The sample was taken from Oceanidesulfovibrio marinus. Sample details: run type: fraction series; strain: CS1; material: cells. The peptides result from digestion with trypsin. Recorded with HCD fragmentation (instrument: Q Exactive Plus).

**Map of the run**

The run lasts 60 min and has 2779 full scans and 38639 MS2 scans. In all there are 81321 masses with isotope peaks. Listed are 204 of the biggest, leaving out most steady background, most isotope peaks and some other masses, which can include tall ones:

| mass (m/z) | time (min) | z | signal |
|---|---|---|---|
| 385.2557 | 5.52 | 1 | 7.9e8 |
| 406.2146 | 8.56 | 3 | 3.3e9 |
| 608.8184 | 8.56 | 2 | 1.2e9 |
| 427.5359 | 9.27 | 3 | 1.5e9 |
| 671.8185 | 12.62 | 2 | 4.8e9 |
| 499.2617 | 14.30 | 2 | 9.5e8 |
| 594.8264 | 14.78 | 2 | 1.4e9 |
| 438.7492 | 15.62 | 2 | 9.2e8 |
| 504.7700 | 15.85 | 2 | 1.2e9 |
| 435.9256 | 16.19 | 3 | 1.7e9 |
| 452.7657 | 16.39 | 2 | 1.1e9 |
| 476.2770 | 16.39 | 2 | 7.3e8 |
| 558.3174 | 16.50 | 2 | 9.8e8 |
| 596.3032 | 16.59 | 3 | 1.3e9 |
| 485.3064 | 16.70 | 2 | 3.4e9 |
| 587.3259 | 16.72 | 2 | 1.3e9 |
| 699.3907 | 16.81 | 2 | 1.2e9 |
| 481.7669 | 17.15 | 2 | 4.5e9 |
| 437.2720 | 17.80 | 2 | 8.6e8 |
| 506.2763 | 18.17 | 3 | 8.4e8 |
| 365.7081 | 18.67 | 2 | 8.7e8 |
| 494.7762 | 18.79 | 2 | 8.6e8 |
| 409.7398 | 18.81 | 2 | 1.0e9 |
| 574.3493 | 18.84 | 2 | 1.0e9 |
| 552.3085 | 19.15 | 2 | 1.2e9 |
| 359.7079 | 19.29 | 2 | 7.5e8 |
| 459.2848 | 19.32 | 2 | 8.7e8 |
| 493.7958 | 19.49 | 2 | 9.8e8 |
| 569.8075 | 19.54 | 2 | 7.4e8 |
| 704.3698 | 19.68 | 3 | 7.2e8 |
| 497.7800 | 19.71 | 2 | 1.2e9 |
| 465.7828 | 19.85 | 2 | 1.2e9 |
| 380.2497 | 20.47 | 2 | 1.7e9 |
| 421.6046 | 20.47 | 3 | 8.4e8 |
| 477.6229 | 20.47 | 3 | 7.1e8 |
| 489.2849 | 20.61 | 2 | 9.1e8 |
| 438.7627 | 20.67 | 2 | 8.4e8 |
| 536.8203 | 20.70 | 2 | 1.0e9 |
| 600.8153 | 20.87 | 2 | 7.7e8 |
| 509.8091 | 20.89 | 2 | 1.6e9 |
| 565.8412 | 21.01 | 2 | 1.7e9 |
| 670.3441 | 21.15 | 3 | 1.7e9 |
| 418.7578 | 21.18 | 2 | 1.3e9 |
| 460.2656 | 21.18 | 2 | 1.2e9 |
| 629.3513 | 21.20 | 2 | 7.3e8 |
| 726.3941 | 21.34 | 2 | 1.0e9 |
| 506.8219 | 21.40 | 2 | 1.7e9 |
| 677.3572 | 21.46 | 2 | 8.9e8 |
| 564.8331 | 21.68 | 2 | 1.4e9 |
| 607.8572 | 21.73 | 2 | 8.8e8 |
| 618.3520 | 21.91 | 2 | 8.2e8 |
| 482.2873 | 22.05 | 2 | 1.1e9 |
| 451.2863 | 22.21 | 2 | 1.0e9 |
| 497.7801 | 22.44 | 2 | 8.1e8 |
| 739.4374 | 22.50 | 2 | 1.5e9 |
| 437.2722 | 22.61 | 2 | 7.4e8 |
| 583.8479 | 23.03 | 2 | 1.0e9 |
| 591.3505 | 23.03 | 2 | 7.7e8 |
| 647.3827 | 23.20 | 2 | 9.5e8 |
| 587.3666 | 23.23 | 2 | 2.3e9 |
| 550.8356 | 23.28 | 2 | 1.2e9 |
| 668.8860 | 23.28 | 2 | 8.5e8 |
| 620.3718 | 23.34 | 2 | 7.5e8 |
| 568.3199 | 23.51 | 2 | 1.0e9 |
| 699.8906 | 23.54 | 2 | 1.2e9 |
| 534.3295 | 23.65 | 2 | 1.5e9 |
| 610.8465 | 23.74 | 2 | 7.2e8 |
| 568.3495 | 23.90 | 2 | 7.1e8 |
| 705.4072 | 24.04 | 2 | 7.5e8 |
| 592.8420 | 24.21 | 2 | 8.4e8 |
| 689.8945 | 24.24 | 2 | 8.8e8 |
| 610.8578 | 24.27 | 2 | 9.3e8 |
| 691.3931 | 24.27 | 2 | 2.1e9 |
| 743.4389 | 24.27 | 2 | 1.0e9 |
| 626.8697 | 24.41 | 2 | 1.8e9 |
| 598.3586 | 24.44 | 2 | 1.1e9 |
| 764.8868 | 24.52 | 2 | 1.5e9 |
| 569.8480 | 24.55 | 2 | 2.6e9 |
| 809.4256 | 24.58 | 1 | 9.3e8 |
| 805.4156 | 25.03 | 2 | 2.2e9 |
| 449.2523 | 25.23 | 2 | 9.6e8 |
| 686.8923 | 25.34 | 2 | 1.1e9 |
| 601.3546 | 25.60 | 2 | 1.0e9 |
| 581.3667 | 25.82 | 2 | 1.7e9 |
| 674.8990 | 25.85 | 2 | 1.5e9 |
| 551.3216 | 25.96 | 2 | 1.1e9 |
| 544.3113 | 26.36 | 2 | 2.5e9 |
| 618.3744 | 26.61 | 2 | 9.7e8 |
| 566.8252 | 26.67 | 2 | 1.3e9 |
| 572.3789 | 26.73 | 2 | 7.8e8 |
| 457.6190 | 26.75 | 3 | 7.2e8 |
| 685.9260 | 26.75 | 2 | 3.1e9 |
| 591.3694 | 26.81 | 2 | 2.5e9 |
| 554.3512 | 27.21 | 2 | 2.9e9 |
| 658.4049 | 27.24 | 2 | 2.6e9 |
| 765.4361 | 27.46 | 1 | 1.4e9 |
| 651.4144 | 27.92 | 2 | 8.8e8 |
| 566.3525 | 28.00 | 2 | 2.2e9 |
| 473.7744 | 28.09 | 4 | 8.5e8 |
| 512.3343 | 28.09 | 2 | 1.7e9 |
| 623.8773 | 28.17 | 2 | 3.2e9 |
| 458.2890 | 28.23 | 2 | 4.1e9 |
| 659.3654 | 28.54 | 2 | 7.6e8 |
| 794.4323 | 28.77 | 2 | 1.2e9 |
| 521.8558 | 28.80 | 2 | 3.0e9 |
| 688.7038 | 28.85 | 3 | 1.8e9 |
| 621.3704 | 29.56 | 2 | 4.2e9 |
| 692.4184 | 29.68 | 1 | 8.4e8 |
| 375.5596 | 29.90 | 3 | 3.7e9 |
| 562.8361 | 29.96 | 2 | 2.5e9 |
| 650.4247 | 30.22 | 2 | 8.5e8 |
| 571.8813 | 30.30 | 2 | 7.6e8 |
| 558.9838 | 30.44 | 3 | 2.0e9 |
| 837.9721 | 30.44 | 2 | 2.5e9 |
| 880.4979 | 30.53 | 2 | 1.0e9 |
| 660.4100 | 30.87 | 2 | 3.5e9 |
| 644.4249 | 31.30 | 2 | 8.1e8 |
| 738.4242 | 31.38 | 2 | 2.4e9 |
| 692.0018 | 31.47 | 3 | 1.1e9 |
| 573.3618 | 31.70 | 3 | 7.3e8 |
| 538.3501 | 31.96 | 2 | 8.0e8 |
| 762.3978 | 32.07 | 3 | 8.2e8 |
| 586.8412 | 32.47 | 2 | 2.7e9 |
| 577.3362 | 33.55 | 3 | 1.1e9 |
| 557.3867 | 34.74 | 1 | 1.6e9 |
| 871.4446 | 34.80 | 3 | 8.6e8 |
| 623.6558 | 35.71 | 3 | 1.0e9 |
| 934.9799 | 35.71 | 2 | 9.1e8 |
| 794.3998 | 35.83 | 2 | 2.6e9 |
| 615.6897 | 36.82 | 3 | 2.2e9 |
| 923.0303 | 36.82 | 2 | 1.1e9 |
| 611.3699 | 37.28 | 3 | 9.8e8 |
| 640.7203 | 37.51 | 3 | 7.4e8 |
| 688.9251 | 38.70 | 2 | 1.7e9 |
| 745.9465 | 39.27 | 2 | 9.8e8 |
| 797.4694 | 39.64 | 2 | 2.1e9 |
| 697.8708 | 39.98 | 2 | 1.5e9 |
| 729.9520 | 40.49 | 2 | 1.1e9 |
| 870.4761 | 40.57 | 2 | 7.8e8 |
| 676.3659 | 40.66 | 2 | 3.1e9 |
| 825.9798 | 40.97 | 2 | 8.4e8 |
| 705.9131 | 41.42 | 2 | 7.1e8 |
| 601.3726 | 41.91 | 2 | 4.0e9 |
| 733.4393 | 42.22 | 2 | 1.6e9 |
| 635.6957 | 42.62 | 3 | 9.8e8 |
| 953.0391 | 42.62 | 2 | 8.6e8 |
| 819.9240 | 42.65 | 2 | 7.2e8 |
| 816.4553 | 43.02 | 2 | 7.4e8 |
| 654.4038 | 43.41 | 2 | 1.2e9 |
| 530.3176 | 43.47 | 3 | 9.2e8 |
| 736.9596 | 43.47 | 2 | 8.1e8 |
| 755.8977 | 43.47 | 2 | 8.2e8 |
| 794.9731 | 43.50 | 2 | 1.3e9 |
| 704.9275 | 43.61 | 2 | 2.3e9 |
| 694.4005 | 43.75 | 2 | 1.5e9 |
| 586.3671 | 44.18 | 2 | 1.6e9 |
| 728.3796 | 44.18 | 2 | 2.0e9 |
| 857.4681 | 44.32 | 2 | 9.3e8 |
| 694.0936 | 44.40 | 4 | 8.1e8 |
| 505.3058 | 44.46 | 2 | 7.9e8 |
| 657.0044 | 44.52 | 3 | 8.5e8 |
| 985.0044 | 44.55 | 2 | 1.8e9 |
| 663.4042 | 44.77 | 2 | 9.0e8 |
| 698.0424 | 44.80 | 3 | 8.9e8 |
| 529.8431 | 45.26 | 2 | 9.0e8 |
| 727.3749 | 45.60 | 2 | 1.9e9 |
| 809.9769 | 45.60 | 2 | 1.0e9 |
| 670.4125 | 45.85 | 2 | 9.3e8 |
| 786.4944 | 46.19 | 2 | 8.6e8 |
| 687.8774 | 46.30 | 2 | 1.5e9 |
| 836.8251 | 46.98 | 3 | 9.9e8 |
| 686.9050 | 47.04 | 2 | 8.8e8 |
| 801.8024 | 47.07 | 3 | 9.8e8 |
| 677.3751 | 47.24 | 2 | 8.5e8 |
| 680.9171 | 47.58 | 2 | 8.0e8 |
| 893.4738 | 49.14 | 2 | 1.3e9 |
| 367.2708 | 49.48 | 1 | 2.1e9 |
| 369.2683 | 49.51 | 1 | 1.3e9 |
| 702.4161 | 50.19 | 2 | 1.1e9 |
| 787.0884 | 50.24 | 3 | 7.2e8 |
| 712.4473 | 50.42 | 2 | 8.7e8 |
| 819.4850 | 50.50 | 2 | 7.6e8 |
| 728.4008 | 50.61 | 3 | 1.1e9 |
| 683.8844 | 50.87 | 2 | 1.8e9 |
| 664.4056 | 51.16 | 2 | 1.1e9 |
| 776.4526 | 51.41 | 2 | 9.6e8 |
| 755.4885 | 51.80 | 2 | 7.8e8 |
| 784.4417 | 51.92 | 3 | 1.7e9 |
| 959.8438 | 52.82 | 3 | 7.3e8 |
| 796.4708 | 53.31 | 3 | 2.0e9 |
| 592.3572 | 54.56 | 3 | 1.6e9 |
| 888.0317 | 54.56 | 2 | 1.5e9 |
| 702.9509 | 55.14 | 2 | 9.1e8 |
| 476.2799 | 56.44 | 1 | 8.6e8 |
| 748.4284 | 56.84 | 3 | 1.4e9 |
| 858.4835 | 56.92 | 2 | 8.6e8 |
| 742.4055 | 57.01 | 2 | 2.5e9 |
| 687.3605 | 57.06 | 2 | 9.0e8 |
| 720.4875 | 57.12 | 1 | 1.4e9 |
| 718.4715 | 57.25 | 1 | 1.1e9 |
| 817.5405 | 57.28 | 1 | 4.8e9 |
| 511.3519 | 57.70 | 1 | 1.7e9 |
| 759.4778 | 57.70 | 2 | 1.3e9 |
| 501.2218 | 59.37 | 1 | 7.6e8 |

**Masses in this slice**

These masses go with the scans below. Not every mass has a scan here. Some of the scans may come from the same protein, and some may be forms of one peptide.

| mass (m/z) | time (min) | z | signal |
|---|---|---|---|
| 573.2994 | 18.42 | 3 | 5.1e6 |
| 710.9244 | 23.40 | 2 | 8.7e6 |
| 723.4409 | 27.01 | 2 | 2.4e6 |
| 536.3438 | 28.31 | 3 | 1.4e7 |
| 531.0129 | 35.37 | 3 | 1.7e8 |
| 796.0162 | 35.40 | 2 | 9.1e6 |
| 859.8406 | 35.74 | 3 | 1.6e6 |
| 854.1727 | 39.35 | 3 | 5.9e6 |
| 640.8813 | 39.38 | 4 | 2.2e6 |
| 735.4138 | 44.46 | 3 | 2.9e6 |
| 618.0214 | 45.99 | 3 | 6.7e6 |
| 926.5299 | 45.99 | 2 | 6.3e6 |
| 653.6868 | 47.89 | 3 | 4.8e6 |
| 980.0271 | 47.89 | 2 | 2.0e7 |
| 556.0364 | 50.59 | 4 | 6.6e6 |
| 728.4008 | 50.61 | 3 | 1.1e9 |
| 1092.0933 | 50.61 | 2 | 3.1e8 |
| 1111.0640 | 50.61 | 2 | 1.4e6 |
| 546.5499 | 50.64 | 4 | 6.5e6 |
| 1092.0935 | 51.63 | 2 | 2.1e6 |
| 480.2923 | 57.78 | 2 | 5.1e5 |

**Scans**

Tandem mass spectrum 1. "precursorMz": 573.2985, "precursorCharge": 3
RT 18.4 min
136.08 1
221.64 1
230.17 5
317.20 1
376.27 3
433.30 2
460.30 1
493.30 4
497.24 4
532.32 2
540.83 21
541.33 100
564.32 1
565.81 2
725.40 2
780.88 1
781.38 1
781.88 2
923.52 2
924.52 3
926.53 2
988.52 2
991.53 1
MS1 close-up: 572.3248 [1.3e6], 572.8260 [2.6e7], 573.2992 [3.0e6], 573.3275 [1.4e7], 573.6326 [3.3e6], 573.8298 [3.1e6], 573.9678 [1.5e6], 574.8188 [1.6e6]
Peak assignments:
376.27: y1
433.30: y2
725.40: y4
497.24: b6++
317.20: a1
136.08: imm. Y
230.17: whole tag
Possible peptides: {"[+229.1629]-DVYRDDYQ[+0.9840]GK[+229.1629]": 0.65}
Protein: Branched-chain amino acid ABC transporter substrate-binding protein (E8L03_05720, A0ABX6NFS6), if the peptide is right

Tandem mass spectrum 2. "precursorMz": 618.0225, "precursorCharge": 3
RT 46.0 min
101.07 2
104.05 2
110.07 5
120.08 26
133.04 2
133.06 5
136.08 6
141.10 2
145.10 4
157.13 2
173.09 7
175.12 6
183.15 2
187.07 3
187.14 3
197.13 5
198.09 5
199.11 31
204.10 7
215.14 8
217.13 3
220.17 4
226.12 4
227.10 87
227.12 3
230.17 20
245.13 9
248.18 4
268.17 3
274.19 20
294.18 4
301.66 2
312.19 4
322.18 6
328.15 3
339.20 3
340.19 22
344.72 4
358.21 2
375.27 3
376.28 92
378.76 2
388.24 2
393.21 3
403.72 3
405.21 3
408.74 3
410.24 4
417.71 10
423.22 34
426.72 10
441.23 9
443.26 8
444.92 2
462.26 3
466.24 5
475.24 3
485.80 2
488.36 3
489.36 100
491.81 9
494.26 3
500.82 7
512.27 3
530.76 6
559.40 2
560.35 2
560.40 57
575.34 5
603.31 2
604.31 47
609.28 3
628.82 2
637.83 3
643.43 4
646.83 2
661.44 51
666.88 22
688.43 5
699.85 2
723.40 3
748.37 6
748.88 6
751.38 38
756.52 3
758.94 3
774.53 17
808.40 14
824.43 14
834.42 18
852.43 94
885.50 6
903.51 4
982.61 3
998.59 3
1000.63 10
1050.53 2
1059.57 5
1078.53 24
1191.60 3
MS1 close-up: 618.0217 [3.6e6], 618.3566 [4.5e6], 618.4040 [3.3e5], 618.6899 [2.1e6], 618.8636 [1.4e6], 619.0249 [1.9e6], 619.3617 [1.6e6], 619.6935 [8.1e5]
Peak assignments:
376.28: y1
489.36: y2
560.40: y3
661.44: y4
774.53: y5
1000.63: y7
500.82: y7++
388.24: b2
604.31: b4
751.38: b5
852.43: b6
1078.53: b8
1191.60: b9
643.43: y4-H2O
756.52: y5-H2O
378.76: y5-H2O++
982.61: y7-H2O
491.81: y7-H2O++
834.42: b6-H2O
824.43: a6
1050.53: a8
145.10: int TA-CO
173.09: int TA
187.14: int LT-CO
197.13: int LT-H2O
199.11: int TP
215.14: int LT
227.10: int PQ[+0.9840]
328.15: int TPQ[+0.9840]
340.19: int PQ[+0.9840]L
441.23: int TPQ[+0.9840]L
512.27: int PQ[+0.9840]LTA
120.08: imm. F
230.17: whole tag
Possible peptides: {"[+229.1629]-GTTDFTPQ[+0.9840]LTALK[+229.1629]": 0.99}
Protein: Branched-chain amino acid ABC transporter substrate-binding protein (E8L03_05720, A0ABX6NFS6)

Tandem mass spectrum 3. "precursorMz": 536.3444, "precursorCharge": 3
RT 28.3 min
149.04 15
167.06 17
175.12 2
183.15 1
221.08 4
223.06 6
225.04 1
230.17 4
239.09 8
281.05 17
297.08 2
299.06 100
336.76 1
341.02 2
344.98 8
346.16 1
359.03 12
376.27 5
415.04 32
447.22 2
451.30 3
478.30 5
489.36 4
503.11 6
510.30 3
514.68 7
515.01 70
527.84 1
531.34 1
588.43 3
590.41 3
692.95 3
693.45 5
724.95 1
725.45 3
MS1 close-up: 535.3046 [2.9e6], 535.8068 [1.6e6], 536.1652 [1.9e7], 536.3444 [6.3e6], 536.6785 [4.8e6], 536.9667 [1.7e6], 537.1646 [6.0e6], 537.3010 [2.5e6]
Peak assignments:
376.27: y1
489.36: y2
588.43: y3
510.30: b5++
515.01: p-CH4SO+++
230.17: whole tag
Possible peptides: {"[+229.1629]-K[+229.1629]LGM[+15.9949]DVIK[+229.1629]": 0.90}
Protein: Branched-chain amino acid ABC transporter substrate-binding protein (E8L03_05720, A0ABX6NFS6)

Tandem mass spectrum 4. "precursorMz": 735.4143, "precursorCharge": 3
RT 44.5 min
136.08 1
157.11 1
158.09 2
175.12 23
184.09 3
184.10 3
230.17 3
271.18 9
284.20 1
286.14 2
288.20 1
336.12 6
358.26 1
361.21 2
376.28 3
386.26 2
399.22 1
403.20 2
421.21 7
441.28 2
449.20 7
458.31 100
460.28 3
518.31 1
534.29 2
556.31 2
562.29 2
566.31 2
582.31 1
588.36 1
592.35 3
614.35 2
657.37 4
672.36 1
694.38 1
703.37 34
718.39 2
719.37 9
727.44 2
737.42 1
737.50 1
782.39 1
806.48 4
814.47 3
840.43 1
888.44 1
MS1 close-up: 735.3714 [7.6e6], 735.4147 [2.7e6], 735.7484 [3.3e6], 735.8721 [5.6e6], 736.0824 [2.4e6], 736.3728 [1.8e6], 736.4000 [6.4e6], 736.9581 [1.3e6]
Peak assignments:
376.28: y1
592.35: y3
806.48: y5
386.26: b2
614.35: b4
727.44: b5
814.47: b6
358.26: a2
230.17: whole tag
Possible peptides: {"[+229.1629]-GVPMISPTATN[+0.9840]VTISEK[+229.1629]": 0.70}
Protein: Branched-chain amino acid ABC transporter substrate-binding protein (E8L03_05720, A0ABX6NFS6), if the peptide is right

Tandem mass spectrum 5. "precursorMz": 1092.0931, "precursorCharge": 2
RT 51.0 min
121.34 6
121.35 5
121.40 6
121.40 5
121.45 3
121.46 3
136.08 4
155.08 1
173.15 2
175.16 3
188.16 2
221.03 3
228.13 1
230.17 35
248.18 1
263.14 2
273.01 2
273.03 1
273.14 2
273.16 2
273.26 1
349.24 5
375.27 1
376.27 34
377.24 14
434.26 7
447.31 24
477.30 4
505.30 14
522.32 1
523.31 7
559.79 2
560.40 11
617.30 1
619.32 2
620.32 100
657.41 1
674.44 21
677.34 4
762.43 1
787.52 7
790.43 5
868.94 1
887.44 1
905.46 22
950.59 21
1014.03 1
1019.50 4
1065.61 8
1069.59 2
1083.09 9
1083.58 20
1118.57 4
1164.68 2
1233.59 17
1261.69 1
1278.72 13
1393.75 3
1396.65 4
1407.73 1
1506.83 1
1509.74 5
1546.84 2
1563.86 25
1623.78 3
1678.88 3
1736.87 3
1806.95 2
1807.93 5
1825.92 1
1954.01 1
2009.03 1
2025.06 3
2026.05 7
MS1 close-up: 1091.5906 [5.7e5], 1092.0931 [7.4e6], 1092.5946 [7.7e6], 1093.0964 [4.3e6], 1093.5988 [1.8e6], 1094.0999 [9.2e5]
Peak assignments:
376.27: y1
447.31: y2
560.40: y3
674.44: y4
787.52: y5
950.59: y6
1065.61: y7
1164.68: y8
1278.72: y9
1393.75: y10
1506.83: y11
1563.86: y12
1678.88: y13
1806.95: y15
377.24: b1
434.26: b2
505.30: b3
620.32: b4
677.34: b5
790.43: b6
905.46: b7
1019.50: b8
1118.57: b9
1233.59: b10
1396.65: b11
1509.74: b12
1623.78: b13
1736.87: b14
657.41: y4-NH3
1261.69: y9-NH3
1546.84: y12-NH3
887.44: b7-H2O
349.24: a1
477.30: a3
762.43: a6
1083.09: p-H2O++
1083.58: p-NH3++
228.13: int IN
136.08: imm. Y
230.17: whole tag
Possible peptides: {"[+229.1629]-FGADGLDNVDYINLAK[+229.1629]": 0.99}
Protein: Branched-chain amino acid ABC transporter substrate-binding protein (E8L03_05720, A0ABX6NFS6)

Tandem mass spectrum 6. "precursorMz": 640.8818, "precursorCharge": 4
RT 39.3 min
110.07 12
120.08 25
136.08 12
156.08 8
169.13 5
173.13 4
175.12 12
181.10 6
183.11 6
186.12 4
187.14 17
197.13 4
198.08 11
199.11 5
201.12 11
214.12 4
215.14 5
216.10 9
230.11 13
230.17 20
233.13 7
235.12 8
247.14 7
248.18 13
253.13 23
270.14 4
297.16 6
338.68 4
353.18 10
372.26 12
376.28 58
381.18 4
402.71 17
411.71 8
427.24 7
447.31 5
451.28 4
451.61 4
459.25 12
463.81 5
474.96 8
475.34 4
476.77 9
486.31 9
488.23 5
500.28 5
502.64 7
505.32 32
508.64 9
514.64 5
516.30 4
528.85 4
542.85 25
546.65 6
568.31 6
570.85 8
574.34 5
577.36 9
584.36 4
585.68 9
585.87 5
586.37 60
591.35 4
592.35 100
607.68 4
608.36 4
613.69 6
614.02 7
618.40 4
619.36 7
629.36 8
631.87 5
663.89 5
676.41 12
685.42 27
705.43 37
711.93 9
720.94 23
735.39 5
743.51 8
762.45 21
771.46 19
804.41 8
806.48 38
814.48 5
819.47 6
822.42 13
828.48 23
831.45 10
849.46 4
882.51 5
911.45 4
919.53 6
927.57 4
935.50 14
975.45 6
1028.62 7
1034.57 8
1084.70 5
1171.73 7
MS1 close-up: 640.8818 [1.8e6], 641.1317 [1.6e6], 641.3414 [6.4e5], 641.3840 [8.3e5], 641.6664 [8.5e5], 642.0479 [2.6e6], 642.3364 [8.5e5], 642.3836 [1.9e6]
Peak assignments:
376.28: y1
505.32: y2
592.35: y3
705.43: y4
806.48: y5
743.51: b3
372.26: b3++
486.31: b5++
1084.70: b6
542.85: b6++
1171.73: b7
586.37: b7++
685.42: b9++
720.94: b10++
771.46: b11++
828.48: b12++
574.34: y3-H2O
577.36: b7-H2O++
676.41: b9-H2O++
711.93: b10-H2O++
762.45: b11-H2O++
819.47: b12-H2O++
919.53: b14-H2O++
169.13: int VP-CO
173.13: int IS-CO
181.10: int PT-H2O
183.11: int IS-H2O
186.12: int NV-CO
187.14: int TI-CO
197.13: int VP
199.11: int PT
201.12: int IS
214.12: int NV
215.14: int TI
216.10: int TN
270.14: int PTA
230.17: whole tag
Possible peptides: {"[+229.1629]-K[+229.1629]GVPMISPTATNVTISEK[+229.1629]": 0.99}
Protein: Branched-chain amino acid ABC transporter substrate-binding protein (E8L03_05720, A0ABX6NFS6)

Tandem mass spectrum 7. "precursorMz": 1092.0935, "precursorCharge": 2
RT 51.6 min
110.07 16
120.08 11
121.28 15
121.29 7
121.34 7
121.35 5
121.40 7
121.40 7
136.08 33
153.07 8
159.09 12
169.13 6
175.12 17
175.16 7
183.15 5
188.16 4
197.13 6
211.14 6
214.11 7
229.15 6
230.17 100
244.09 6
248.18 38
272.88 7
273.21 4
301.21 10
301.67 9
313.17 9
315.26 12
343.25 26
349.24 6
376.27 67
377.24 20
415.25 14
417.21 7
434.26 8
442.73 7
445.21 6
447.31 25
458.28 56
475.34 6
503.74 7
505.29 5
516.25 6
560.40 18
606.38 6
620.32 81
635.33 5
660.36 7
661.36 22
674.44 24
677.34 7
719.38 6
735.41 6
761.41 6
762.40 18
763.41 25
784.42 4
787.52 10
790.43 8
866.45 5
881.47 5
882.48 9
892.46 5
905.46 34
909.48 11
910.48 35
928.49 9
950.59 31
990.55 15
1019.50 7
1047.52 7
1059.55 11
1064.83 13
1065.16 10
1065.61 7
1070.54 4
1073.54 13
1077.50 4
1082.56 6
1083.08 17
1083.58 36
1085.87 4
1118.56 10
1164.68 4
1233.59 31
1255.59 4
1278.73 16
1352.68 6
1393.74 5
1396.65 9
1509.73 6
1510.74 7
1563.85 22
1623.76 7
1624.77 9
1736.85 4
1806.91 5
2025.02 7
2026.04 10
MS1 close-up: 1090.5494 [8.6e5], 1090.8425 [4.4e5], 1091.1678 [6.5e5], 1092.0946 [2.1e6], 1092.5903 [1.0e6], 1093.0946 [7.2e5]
The same precursor as scan 5. Recurring here: that scan's y4, y5, y6, y7, y8, y9, y10 and y12.
Peak assignments:
376.27: y1
447.31: y2
560.40: y3
674.44: y4
787.52: y5
950.59: y6
1065.61: y7
1164.68: y8
1278.73: y9
1393.74: y10
1563.85: y12
377.24: b1
434.26: b2
505.29: b3
620.32: b4
677.34: b5
790.43: b6
905.46: b7
1019.50: b8
1118.56: b9
1233.59: b10
1396.65: b11
1509.73: b12
1623.76: b13
1736.85: b14
866.45: y14-H2O++
349.24: a1
1083.08: p-H2O++
1083.58: p-NH3++
244.09: int GAD
120.08: imm. F
136.08: imm. Y
230.17: whole tag
1510.74: b12 isotope
1624.77: b13 isotope
Possible peptides: {"[+229.1629]-FGADGLDNVDYINLAK[+229.1629]": 0.99}
Protein: Branched-chain amino acid ABC transporter substrate-binding protein (E8L03_05720, A0ABX6NFS6)

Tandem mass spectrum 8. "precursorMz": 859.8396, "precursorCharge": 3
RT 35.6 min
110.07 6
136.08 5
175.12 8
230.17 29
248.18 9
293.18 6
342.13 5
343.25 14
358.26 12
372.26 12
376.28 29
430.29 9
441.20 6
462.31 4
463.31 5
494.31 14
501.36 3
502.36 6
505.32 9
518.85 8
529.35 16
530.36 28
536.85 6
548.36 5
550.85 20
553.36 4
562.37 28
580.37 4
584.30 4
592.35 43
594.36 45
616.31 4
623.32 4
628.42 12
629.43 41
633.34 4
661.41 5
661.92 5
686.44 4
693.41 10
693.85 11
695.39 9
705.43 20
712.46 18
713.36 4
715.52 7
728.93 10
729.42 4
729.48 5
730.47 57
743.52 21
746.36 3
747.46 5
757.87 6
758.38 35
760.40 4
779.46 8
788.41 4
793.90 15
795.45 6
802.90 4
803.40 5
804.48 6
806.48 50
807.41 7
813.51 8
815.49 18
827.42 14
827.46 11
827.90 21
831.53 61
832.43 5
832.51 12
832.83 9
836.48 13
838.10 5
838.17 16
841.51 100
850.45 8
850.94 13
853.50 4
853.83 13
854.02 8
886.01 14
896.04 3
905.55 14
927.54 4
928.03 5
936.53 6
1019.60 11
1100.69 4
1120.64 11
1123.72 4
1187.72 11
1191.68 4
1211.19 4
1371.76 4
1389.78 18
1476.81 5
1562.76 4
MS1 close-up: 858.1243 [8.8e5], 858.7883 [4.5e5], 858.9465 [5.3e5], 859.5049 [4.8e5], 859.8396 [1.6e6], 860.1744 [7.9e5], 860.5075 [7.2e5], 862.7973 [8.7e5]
Peak assignments:
376.28: y1
505.32: y2
592.35: y3
705.43: y4
806.48: y5
905.55: y6
1019.60: y7
1120.64: y8
1191.68: y9
1389.78: y11
695.39: y11++
1476.81: y12
795.45: y13++
743.52: b3
372.26: b3++
494.31: b5++
1100.69: b6
550.85: b6++
1187.72: b7
594.36: b7++
693.41: b9++
728.93: b10++
779.46: b11++
836.48: b12++
886.01: b13++
936.53: b14++
358.26: y1-H2O
1371.76: y11-H2O
1123.72: b7-CH4SO
927.54: b14-H2O++
928.03: b14-NH3++
715.52: a3
838.17: p-CH4SO+++
853.50: p-H2O+++
853.83: p-NH3+++
584.30: int PTATNV
230.17: whole tag
Possible peptides: {"[+229.1629]-K[+229.1629]GVPM[+15.9949]ISPTATNVTISEK[+229.1629] isolated at M+1": 0.98}
Protein: Branched-chain amino acid ABC transporter substrate-binding protein (E8L03_05720, A0ABX6NFS6)

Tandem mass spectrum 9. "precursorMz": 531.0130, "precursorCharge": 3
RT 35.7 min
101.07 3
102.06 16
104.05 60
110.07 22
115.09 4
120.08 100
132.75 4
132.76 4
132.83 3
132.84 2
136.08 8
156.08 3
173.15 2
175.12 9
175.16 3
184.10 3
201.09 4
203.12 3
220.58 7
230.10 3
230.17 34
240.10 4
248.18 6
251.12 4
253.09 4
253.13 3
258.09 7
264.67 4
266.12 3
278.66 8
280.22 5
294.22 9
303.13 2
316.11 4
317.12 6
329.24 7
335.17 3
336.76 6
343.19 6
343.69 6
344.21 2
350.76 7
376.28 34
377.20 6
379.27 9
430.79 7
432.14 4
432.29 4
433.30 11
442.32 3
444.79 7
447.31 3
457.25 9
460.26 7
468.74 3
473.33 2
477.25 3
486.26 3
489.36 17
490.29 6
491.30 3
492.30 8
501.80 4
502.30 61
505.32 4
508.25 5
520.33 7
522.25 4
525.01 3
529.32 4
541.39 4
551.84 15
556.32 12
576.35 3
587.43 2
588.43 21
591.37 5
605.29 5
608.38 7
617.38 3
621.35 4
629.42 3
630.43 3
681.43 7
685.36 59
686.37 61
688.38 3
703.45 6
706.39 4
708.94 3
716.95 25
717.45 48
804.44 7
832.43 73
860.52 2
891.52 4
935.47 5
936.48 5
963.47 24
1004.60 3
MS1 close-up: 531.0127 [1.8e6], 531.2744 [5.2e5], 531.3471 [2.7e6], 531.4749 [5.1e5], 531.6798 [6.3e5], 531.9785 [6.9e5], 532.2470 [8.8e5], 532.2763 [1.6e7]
Compared with scan 3, the neutral mass is about 15.99 Da lighter. The peaks in common include that scan's y1, y2 and y3. Moved by the same mass, divided by the ion's charge: scan 3's b5++ to 502.30.
Peak assignments:
376.28: y1
489.36: y2
588.43: y3
703.45: y4
891.52: y6
1004.60: y7
587.43: b1
294.22: b1++
350.76: b2++
379.27: b3++
444.79: b4++
502.30: b5++
551.84: b6++
608.38: b7++
525.01: p-H2O+++
104.05: imm. M
230.17: whole tag
Possible peptides: {"[+229.1629]-K[+229.1629]LGMDVIK[+229.1629]": 0.99}
Protein: Branched-chain amino acid ABC transporter substrate-binding protein (E8L03_05720, A0ABX6NFS6)

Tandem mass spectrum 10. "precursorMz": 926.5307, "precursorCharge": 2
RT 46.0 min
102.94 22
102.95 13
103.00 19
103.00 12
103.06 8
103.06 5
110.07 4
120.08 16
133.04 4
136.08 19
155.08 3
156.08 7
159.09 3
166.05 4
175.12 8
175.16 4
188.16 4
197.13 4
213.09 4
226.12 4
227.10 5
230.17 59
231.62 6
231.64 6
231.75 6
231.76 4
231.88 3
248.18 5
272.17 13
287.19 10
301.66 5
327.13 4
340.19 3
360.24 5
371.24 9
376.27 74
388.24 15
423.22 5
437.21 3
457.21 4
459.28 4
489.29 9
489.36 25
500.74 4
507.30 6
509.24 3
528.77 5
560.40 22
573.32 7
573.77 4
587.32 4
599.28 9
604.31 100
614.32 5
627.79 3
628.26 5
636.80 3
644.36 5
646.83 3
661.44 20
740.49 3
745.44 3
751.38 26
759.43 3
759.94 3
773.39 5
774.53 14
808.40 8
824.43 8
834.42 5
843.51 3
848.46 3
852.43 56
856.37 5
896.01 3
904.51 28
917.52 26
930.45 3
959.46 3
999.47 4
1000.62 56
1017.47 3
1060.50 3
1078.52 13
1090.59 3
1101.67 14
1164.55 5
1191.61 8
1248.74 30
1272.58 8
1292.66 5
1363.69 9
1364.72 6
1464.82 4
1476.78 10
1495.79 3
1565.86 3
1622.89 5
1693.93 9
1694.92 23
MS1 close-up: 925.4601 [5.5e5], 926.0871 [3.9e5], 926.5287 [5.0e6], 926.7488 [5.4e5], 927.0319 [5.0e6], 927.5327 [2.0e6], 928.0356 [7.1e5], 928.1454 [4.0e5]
The same neutral mass as scan 2, at another charge and at about the same time. Shared peaks include that scan's b8, b9, y1, y2, y3, y4, y5 and y7.
Peak assignments:
376.27: y1
489.36: y2
560.40: y3
661.44: y4
774.53: y5
1000.62: y7
1101.67: y8
1248.74: y9
1464.82: y11
1565.86: y12
287.19: b1
388.24: b2
489.29: b3
604.31: b4
751.38: b5
852.43: b6
1078.52: b8
1191.61: b9
1292.66: b10
1363.69: b11
1476.78: b12
834.42: b6-H2O
360.24: a2
824.43: a6
917.52: p-H2O++
227.10: int PQ[+0.9840]
340.19: int PQ[+0.9840]L
120.08: imm. F
230.17: whole tag
Possible peptides: {"[+229.1629]-GTTDFTPQ[+0.9840]LTALK[+229.1629]": 0.98}
Protein: Branched-chain amino acid ABC transporter substrate-binding protein (E8L03_05720, A0ABX6NFS6)

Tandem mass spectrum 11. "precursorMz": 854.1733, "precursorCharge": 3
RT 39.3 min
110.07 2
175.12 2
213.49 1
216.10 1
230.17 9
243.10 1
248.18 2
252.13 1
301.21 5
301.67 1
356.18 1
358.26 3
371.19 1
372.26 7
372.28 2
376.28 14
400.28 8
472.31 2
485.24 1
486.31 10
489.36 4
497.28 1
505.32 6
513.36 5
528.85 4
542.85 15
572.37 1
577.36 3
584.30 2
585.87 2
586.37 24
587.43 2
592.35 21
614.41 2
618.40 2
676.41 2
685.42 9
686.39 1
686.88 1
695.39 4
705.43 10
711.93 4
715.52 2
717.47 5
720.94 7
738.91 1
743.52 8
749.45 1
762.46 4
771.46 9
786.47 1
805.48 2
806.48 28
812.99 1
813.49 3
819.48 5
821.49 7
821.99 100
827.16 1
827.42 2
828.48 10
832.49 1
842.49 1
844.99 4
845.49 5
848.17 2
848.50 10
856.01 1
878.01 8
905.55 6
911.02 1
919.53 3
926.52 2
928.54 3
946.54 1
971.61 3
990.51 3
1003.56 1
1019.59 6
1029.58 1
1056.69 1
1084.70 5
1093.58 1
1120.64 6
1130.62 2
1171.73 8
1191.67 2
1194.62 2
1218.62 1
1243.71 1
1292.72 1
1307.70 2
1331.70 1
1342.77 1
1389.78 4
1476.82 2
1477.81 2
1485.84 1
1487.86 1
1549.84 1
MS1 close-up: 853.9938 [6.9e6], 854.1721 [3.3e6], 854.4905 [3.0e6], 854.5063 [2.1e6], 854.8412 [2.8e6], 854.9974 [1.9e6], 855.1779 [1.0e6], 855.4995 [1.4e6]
Same neutral mass as scan 6, in a different charge state and at about the same time. Shared peaks include scan 6's b10++, b11++, b12++, y1, y2, y3, y4 and y5.
Peak assignments:
376.28: y1
505.32: y2
592.35: y3
705.43: y4
806.48: y5
905.55: y6
1019.59: y7
1120.64: y8
1191.67: y9
1292.72: y10
1389.78: y11
695.39: y11++
1476.82: y12
738.91: y12++
587.43: b1
743.52: b3
372.26: b3++
971.61: b5
486.31: b5++
1084.70: b6
542.85: b6++
1171.73: b7
586.37: b7++
685.42: b9++
720.94: b10++
771.46: b11++
828.48: b12++
878.01: b13++
928.54: b14++
358.26: y1-H2O
686.39: y11-H2O++
686.88: y11-NH3++
577.36: b7-H2O++
676.41: b9-H2O++
711.93: b10-H2O++
762.46: b11-H2O++
819.48: b12-H2O++
919.53: b14-H2O++
715.52: a3
1056.69: a6
848.17: p-H2O+++
848.50: p-NH3+++
216.10: int TN
371.19: int PTAT
485.24: int PTATN
584.30: int PTATNV
230.17: whole tag
1477.81: y12 isotope
Possible peptides: {"[+229.1629]-K[+229.1629]GVPMISPTATNVTISEK[+229.1629]": 0.99}
Protein: Branched-chain amino acid ABC transporter substrate-binding protein (E8L03_05720, A0ABX6NFS6)
Likely interfering peptide: [+229.1629]-AVLTM[+15.9949]NDVELK[+229.1629]/2 at m/z 853.99, with b2 400.28, y2 489.36, b3 513.36, b4 614.41, y3 618.40, y4 717.47, y5 832.49, y6 946.54, b7 990.51, y7 1093.58, y8 1194.62, b9 1218.62, y9 1307.70

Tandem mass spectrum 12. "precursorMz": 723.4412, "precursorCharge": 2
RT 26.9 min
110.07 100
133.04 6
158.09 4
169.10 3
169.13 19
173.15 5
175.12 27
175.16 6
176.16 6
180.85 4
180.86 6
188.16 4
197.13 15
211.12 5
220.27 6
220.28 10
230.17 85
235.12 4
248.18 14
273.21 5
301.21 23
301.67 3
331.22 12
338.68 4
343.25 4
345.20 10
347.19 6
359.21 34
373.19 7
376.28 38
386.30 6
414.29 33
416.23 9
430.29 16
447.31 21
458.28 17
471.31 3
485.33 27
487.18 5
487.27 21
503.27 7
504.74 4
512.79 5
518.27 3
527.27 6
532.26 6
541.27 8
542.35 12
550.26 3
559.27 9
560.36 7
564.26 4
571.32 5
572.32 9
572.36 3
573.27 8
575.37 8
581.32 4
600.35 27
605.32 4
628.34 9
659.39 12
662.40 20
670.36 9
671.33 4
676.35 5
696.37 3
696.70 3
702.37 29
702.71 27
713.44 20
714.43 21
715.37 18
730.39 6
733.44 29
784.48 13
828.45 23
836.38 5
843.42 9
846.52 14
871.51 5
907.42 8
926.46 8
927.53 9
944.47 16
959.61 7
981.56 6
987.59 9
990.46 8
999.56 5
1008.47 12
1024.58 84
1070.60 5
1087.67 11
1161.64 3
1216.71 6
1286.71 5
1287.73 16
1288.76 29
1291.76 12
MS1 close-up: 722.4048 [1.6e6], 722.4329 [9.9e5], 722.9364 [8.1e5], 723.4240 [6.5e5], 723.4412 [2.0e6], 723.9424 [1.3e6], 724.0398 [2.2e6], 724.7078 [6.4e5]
Peak assignments:
376.28: y1
447.31: y2
575.37: y3
662.40: y4
733.44: y5
846.52: y6
959.61: y7
1087.67: y9
359.21: b1
416.23: b2
487.27: b3
600.35: b4
713.44: b5
784.48: b6
871.51: b7
999.56: b8
1070.60: b9
430.29: y2-NH3
981.56: b8-H2O
331.22: a1
572.36: a4
714.43: p-H2O++
230.17: whole tag
Possible peptides: {"[+229.1629]-EGALIASQAK[+229.1629]": 0.99}
Protein: Branched-chain amino acid ABC transporter substrate-binding protein (E8L03_05720, A0ABX6NFS6)

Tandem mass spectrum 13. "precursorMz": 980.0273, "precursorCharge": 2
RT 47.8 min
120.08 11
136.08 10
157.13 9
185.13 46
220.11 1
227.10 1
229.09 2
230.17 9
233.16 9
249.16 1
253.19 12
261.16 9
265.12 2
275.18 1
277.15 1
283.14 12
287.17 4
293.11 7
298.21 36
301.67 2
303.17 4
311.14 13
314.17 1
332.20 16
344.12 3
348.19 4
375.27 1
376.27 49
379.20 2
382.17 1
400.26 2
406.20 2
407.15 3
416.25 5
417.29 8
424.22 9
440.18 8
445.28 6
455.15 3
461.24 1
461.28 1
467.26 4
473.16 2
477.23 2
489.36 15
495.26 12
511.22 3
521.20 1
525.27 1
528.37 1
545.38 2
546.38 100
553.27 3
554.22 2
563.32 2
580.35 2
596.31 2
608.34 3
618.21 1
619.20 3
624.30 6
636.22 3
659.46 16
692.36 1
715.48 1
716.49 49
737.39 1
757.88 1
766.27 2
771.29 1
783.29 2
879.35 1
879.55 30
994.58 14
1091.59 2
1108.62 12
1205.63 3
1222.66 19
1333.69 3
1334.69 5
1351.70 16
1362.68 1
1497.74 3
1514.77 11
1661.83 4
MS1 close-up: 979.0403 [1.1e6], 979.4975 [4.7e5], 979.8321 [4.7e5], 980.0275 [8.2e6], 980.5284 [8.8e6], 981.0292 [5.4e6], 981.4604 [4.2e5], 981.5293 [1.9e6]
Peak assignments:
376.27: y1
489.36: y2
546.38: y3
659.46: y4
716.49: y5
879.55: y6
994.58: y7
1108.62: y8
1222.66: y9
1351.70: y10
1514.77: y11
757.88: y11++
1661.83: y12
185.13: b2
298.21: b3
445.28: b4
608.34: b5
737.39: b6
528.37: y3-H2O
1091.59: y8-NH3
1205.63: y9-NH3
1333.69: y10-H2O
1334.69: y10-NH3
1497.74: y11-NH3
157.13: a2
417.29: a4
580.35: a5
229.09: int NN
233.16: int IF-CO
261.16: int IF
265.12: int YE-CO
283.14: int FY-CO
293.11: int YE
311.14: int FY
332.20: int AIF
344.12: int NND
407.15: int YEN
424.22: int IFY
440.18: int FYE
473.16: int ENND
495.26: int AIFY
521.20: int YENN
553.27: int IFYE
554.22: int FYEN
120.08: imm. F
136.08: imm. Y
230.17: whole tag
Possible peptides: {"IAIFYENNDYGIGLK[+229.1629]": 0.99}
Protein: Branched-chain amino acid ABC transporter substrate-binding protein (E8L03_05720, A0ABX6NFS6)

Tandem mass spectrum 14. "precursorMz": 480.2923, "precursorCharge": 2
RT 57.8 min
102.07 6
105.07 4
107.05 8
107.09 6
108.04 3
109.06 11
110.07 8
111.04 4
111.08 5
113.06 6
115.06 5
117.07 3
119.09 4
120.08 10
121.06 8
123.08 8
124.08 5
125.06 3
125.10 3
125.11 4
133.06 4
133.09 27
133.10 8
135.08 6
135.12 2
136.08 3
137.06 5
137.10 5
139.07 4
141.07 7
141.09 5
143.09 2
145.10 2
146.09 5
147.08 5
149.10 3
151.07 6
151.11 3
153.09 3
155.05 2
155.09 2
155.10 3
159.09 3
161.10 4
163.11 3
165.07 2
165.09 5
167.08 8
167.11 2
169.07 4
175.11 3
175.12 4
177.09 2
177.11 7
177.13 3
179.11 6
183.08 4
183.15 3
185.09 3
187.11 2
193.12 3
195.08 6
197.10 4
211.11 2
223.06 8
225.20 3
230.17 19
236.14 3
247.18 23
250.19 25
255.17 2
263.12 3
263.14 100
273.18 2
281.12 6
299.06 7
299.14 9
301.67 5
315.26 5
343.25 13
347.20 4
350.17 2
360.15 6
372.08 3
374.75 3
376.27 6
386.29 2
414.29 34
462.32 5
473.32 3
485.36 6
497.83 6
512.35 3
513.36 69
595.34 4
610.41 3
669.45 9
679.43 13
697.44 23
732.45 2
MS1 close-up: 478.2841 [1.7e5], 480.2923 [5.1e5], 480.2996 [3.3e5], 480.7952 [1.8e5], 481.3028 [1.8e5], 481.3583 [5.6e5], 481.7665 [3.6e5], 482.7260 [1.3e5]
Peak assignments:
263.14: y2
350.17: y3
343.25: b1
414.29: b2
513.36: b3
610.41: b4
697.44: b5
679.43: b5-H2O
315.26: a1
386.29: a2
485.36: a3
669.45: a5
120.08: imm. F
230.17: whole tag
Possible peptides: {"[+229.1629]-IAVPSPF": 0.85}
Protein: Branched-chain amino acid ABC transporter substrate-binding protein (E8L03_05720, A0ABX6NFS6)

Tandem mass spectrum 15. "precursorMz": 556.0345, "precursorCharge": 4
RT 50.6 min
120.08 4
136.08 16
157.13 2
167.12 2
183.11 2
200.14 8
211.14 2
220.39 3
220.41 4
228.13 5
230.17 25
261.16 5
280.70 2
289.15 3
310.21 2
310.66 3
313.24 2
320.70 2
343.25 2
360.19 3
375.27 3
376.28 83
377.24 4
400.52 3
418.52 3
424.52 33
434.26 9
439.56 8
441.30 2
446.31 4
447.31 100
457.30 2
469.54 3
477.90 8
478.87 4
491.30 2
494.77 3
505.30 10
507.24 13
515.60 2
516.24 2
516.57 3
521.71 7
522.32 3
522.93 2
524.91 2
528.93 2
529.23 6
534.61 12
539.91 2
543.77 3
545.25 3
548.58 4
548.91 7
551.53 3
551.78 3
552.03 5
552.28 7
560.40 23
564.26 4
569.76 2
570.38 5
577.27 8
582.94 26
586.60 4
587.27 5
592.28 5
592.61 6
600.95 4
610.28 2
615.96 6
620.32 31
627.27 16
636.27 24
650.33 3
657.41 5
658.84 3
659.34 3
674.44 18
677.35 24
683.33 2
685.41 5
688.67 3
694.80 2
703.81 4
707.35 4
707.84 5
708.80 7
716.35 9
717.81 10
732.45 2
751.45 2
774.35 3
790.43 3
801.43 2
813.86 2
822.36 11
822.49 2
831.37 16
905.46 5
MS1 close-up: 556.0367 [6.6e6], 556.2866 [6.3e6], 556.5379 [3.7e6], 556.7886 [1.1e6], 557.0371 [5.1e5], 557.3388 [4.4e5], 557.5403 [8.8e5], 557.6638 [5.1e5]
Relative to scan 7, this peptide measures about 37.94 Da heavier. Recurring here: scan 7's b4, b5, b6, b7, y1, y2, y3 and y4.
Peak assignments:
376.28: y1
447.31: y2
560.40: y3
280.70: y3++
674.44: y4
552.28: y7++
658.84: y9++
716.35: y10++
377.24: b1
434.26: b2
505.30: b3
620.32: b4
677.35: b5
790.43: b6
905.46: b7
657.41: y4-NH3
543.77: y7-NH3++
650.33: y9-NH3++
707.35: y10-H2O++
707.84: y10-NH3++
659.34: b5-H2O
551.53: p-H2O++++
551.78: p-NH3++++
200.14: int IN-CO
228.13: int IN
120.08: imm. F
136.08: imm. Y
230.17: whole tag
552.03: p-NH3++++ isotope
Possible peptides: {"[+229.1629]-FGADGLDNVDYINLAK[+229.1629] plus a calcium ion in place of two protons (+37.947 Da), site not determined": 0.90}
Protein: Branched-chain amino acid ABC transporter substrate-binding protein (E8L03_05720, A0ABX6NFS6)

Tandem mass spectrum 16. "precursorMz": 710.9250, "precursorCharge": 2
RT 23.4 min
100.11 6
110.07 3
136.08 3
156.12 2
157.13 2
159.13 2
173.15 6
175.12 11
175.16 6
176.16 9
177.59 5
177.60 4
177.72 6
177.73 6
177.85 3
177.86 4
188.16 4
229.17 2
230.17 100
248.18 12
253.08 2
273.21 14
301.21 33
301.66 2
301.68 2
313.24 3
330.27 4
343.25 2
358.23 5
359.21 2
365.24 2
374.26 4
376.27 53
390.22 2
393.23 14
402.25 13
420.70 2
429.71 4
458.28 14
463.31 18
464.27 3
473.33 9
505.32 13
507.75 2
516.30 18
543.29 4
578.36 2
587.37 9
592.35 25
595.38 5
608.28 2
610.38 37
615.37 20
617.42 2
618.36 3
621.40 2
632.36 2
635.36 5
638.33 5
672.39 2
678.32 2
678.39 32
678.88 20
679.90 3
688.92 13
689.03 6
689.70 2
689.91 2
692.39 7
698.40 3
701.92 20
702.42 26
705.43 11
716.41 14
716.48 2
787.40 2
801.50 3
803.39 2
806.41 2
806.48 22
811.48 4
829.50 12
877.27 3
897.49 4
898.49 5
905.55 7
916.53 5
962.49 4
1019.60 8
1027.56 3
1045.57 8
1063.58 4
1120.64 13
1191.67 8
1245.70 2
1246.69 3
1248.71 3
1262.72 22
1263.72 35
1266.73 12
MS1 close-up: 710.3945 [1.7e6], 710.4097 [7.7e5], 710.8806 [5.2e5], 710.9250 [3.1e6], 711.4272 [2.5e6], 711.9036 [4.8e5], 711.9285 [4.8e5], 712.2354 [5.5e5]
Relative to scan 11, this peptide measures about 1139.66 Da lighter. The peaks in common include that scan's y1, y2, y3, y4, y5, y6, y7 and y8.
Peak assignments:
376.27: y1
505.32: y2
592.35: y3
705.43: y4
806.48: y5
905.55: y6
1019.60: y7
1120.64: y8
301.21: b1
402.25: b2
516.30: b3
615.37: b4
716.41: b5
829.50: b6
916.53: b7
1045.57: b8
698.40: b5-H2O
811.48: b6-H2O
1027.56: b8-H2O
273.21: a1
374.26: a2
587.37: a4
801.50: a6
701.92: p-H2O++
702.42: p-NH3++
230.17: whole tag
Possible peptides: {"[+229.1629]-ATNVTISEK[+229.1629]": 0.99}
Protein: Branched-chain amino acid ABC transporter substrate-binding protein (E8L03_05720, A0ABX6NFS6)

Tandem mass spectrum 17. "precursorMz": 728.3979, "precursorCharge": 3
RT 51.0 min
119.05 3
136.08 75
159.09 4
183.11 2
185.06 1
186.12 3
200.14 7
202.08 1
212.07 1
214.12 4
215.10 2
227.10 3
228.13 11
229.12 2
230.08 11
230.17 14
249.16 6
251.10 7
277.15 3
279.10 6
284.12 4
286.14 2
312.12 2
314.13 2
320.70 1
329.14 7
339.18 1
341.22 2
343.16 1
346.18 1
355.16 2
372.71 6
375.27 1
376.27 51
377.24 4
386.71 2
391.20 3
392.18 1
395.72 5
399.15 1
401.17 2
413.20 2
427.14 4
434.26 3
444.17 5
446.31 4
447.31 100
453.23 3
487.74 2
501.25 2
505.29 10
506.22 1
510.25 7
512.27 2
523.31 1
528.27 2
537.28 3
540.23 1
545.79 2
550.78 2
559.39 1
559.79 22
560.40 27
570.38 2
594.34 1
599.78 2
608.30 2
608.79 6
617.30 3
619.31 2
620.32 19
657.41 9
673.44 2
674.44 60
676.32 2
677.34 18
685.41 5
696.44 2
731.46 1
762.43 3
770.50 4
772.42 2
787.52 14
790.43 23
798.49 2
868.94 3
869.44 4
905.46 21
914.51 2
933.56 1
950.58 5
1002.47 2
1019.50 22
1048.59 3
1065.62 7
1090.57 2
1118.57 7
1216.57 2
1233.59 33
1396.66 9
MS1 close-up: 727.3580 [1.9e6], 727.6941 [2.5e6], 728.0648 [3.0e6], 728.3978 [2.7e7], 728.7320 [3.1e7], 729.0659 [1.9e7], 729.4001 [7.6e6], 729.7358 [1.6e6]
Same neutral mass as scan 5, at another charge and at about the same time. Shared peaks include scan 5's b11, y1, y2, y3, y4, y5, y6 and y7.
Peak assignments:
376.27: y1
447.31: y2
560.40: y3
674.44: y4
787.52: y5
950.58: y6
1065.62: y7
377.24: b1
434.26: b2
505.29: b3
620.32: b4
677.34: b5
790.43: b6
905.46: b7
1019.50: b8
1118.57: b9
1233.59: b10
1396.66: b11
657.41: y4-NH3
770.50: y5-NH3
933.56: y6-NH3
1048.59: y7-NH3
772.42: b6-H2O
1002.47: b8-NH3
1216.57: b10-NH3
762.43: a6
1090.57: a9
186.12: int NV-CO
200.14: int IN-CO
202.08: int DN-CO
214.12: int NV
215.10: int VD
228.13: int IN
229.12: int LD
230.08: int DN
249.16: int YI-CO
251.10: int DY-CO
277.15: int YI
279.10: int DY
286.14: int DGL
329.14: int DNV
341.22: int INL
343.16: int LDN
391.20: int YIN
392.18: int DYI
401.17: int DGLD
444.17: int DNVD
506.22: int DYIN
136.08: imm. Y
230.17: whole tag
Possible peptides: {"[+229.1629]-FGADGLDNVDYINLAK[+229.1629]": 0.99}
Protein: Branched-chain amino acid ABC transporter substrate-binding protein (E8L03_05720, A0ABX6NFS6)

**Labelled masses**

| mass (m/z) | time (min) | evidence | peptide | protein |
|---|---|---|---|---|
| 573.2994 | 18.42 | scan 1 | [+229.1629]-DVYRDDYQ[+0.9840]GK[+229.1629] (uncertain) | Branched-chain amino acid ABC transporter substrate-binding protein (A0ABX6NFS6), if the peptide is right |
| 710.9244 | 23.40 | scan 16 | [+229.1629]-ATNVTISEK[+229.1629] | Branched-chain amino acid ABC transporter substrate-binding protein (A0ABX6NFS6) |
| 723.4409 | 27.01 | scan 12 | [+229.1629]-EGALIASQAK[+229.1629] | Branched-chain amino acid ABC transporter substrate-binding protein (A0ABX6NFS6) |
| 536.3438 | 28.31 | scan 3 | [+229.1629]-K[+229.1629]LGM[+15.9949]DVIK[+229.1629] | Branched-chain amino acid ABC transporter substrate-binding protein (A0ABX6NFS6) |
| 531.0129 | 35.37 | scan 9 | [+229.1629]-K[+229.1629]LGMDVIK[+229.1629] | Branched-chain amino acid ABC transporter substrate-binding protein (A0ABX6NFS6) |
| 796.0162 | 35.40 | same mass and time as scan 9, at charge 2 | [+229.1629]-K[+229.1629]LGMDVIK[+229.1629] | Branched-chain amino acid ABC transporter substrate-binding protein (A0ABX6NFS6) |
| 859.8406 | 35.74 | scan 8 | [+229.1629]-K[+229.1629]GVPM[+15.9949]ISPTATNVTISEK[+229.1629] isolated at M+1 | Branched-chain amino acid ABC transporter substrate-binding protein (A0ABX6NFS6) |
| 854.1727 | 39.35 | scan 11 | [+229.1629]-K[+229.1629]GVPMISPTATNVTISEK[+229.1629] | Branched-chain amino acid ABC transporter substrate-binding protein (A0ABX6NFS6) |
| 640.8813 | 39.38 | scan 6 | [+229.1629]-K[+229.1629]GVPMISPTATNVTISEK[+229.1629] | Branched-chain amino acid ABC transporter substrate-binding protein (A0ABX6NFS6) |
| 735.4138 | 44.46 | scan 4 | [+229.1629]-GVPMISPTATN[+0.9840]VTISEK[+229.1629] (uncertain) | Branched-chain amino acid ABC transporter substrate-binding protein (A0ABX6NFS6), if the peptide is right |
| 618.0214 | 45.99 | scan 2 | [+229.1629]-GTTDFTPQ[+0.9840]LTALK[+229.1629] | Branched-chain amino acid ABC transporter substrate-binding protein (A0ABX6NFS6) |
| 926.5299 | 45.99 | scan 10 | [+229.1629]-GTTDFTPQ[+0.9840]LTALK[+229.1629] | Branched-chain amino acid ABC transporter substrate-binding protein (A0ABX6NFS6) |
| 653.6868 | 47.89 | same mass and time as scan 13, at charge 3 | IAIFYENNDYGIGLK[+229.1629] | Branched-chain amino acid ABC transporter substrate-binding protein (A0ABX6NFS6) |
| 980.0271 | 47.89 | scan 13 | IAIFYENNDYGIGLK[+229.1629] | Branched-chain amino acid ABC transporter substrate-binding protein (A0ABX6NFS6) |
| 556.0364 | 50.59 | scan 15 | [+229.1629]-FGADGLDNVDYINLAK[+229.1629] plus a calcium ion in place of two protons (+37.947 Da), site not determined | Branched-chain amino acid ABC transporter substrate-binding protein (A0ABX6NFS6) |
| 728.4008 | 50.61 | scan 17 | [+229.1629]-FGADGLDNVDYINLAK[+229.1629] | Branched-chain amino acid ABC transporter substrate-binding protein (A0ABX6NFS6) |
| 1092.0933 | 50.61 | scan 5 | [+229.1629]-FGADGLDNVDYINLAK[+229.1629] | Branched-chain amino acid ABC transporter substrate-binding protein (A0ABX6NFS6) |
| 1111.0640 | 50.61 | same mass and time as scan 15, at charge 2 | [+229.1629]-FGADGLDNVDYINLAK[+229.1629] + a calcium ion in place of two protons (+37.947 Da) (site open) | Branched-chain amino acid ABC transporter substrate-binding protein (A0ABX6NFS6) |
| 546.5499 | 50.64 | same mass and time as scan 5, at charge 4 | [+229.1629]-FGADGLDNVDYINLAK[+229.1629] | Branched-chain amino acid ABC transporter substrate-binding protein (A0ABX6NFS6) |
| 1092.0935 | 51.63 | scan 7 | [+229.1629]-FGADGLDNVDYINLAK[+229.1629] | Branched-chain amino acid ABC transporter substrate-binding protein (A0ABX6NFS6) |
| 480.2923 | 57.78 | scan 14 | [+229.1629]-IAVPSPF | Branched-chain amino acid ABC transporter substrate-binding protein (A0ABX6NFS6) |

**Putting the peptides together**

- Scans 2, 3, 5, 6, 7, 8, 9, 10, 11, 12, 13, 14, 15, 16 and 17: 8 peptides of Branched-chain amino acid ABC transporter substrate-binding protein (E8L03_05720, A0ABX6NFS6). These scans cover residues 29-35, 117-134, 171-185, 208-220 and 235-268 of its 383 residues. Scans 1 and 4 may belong here too.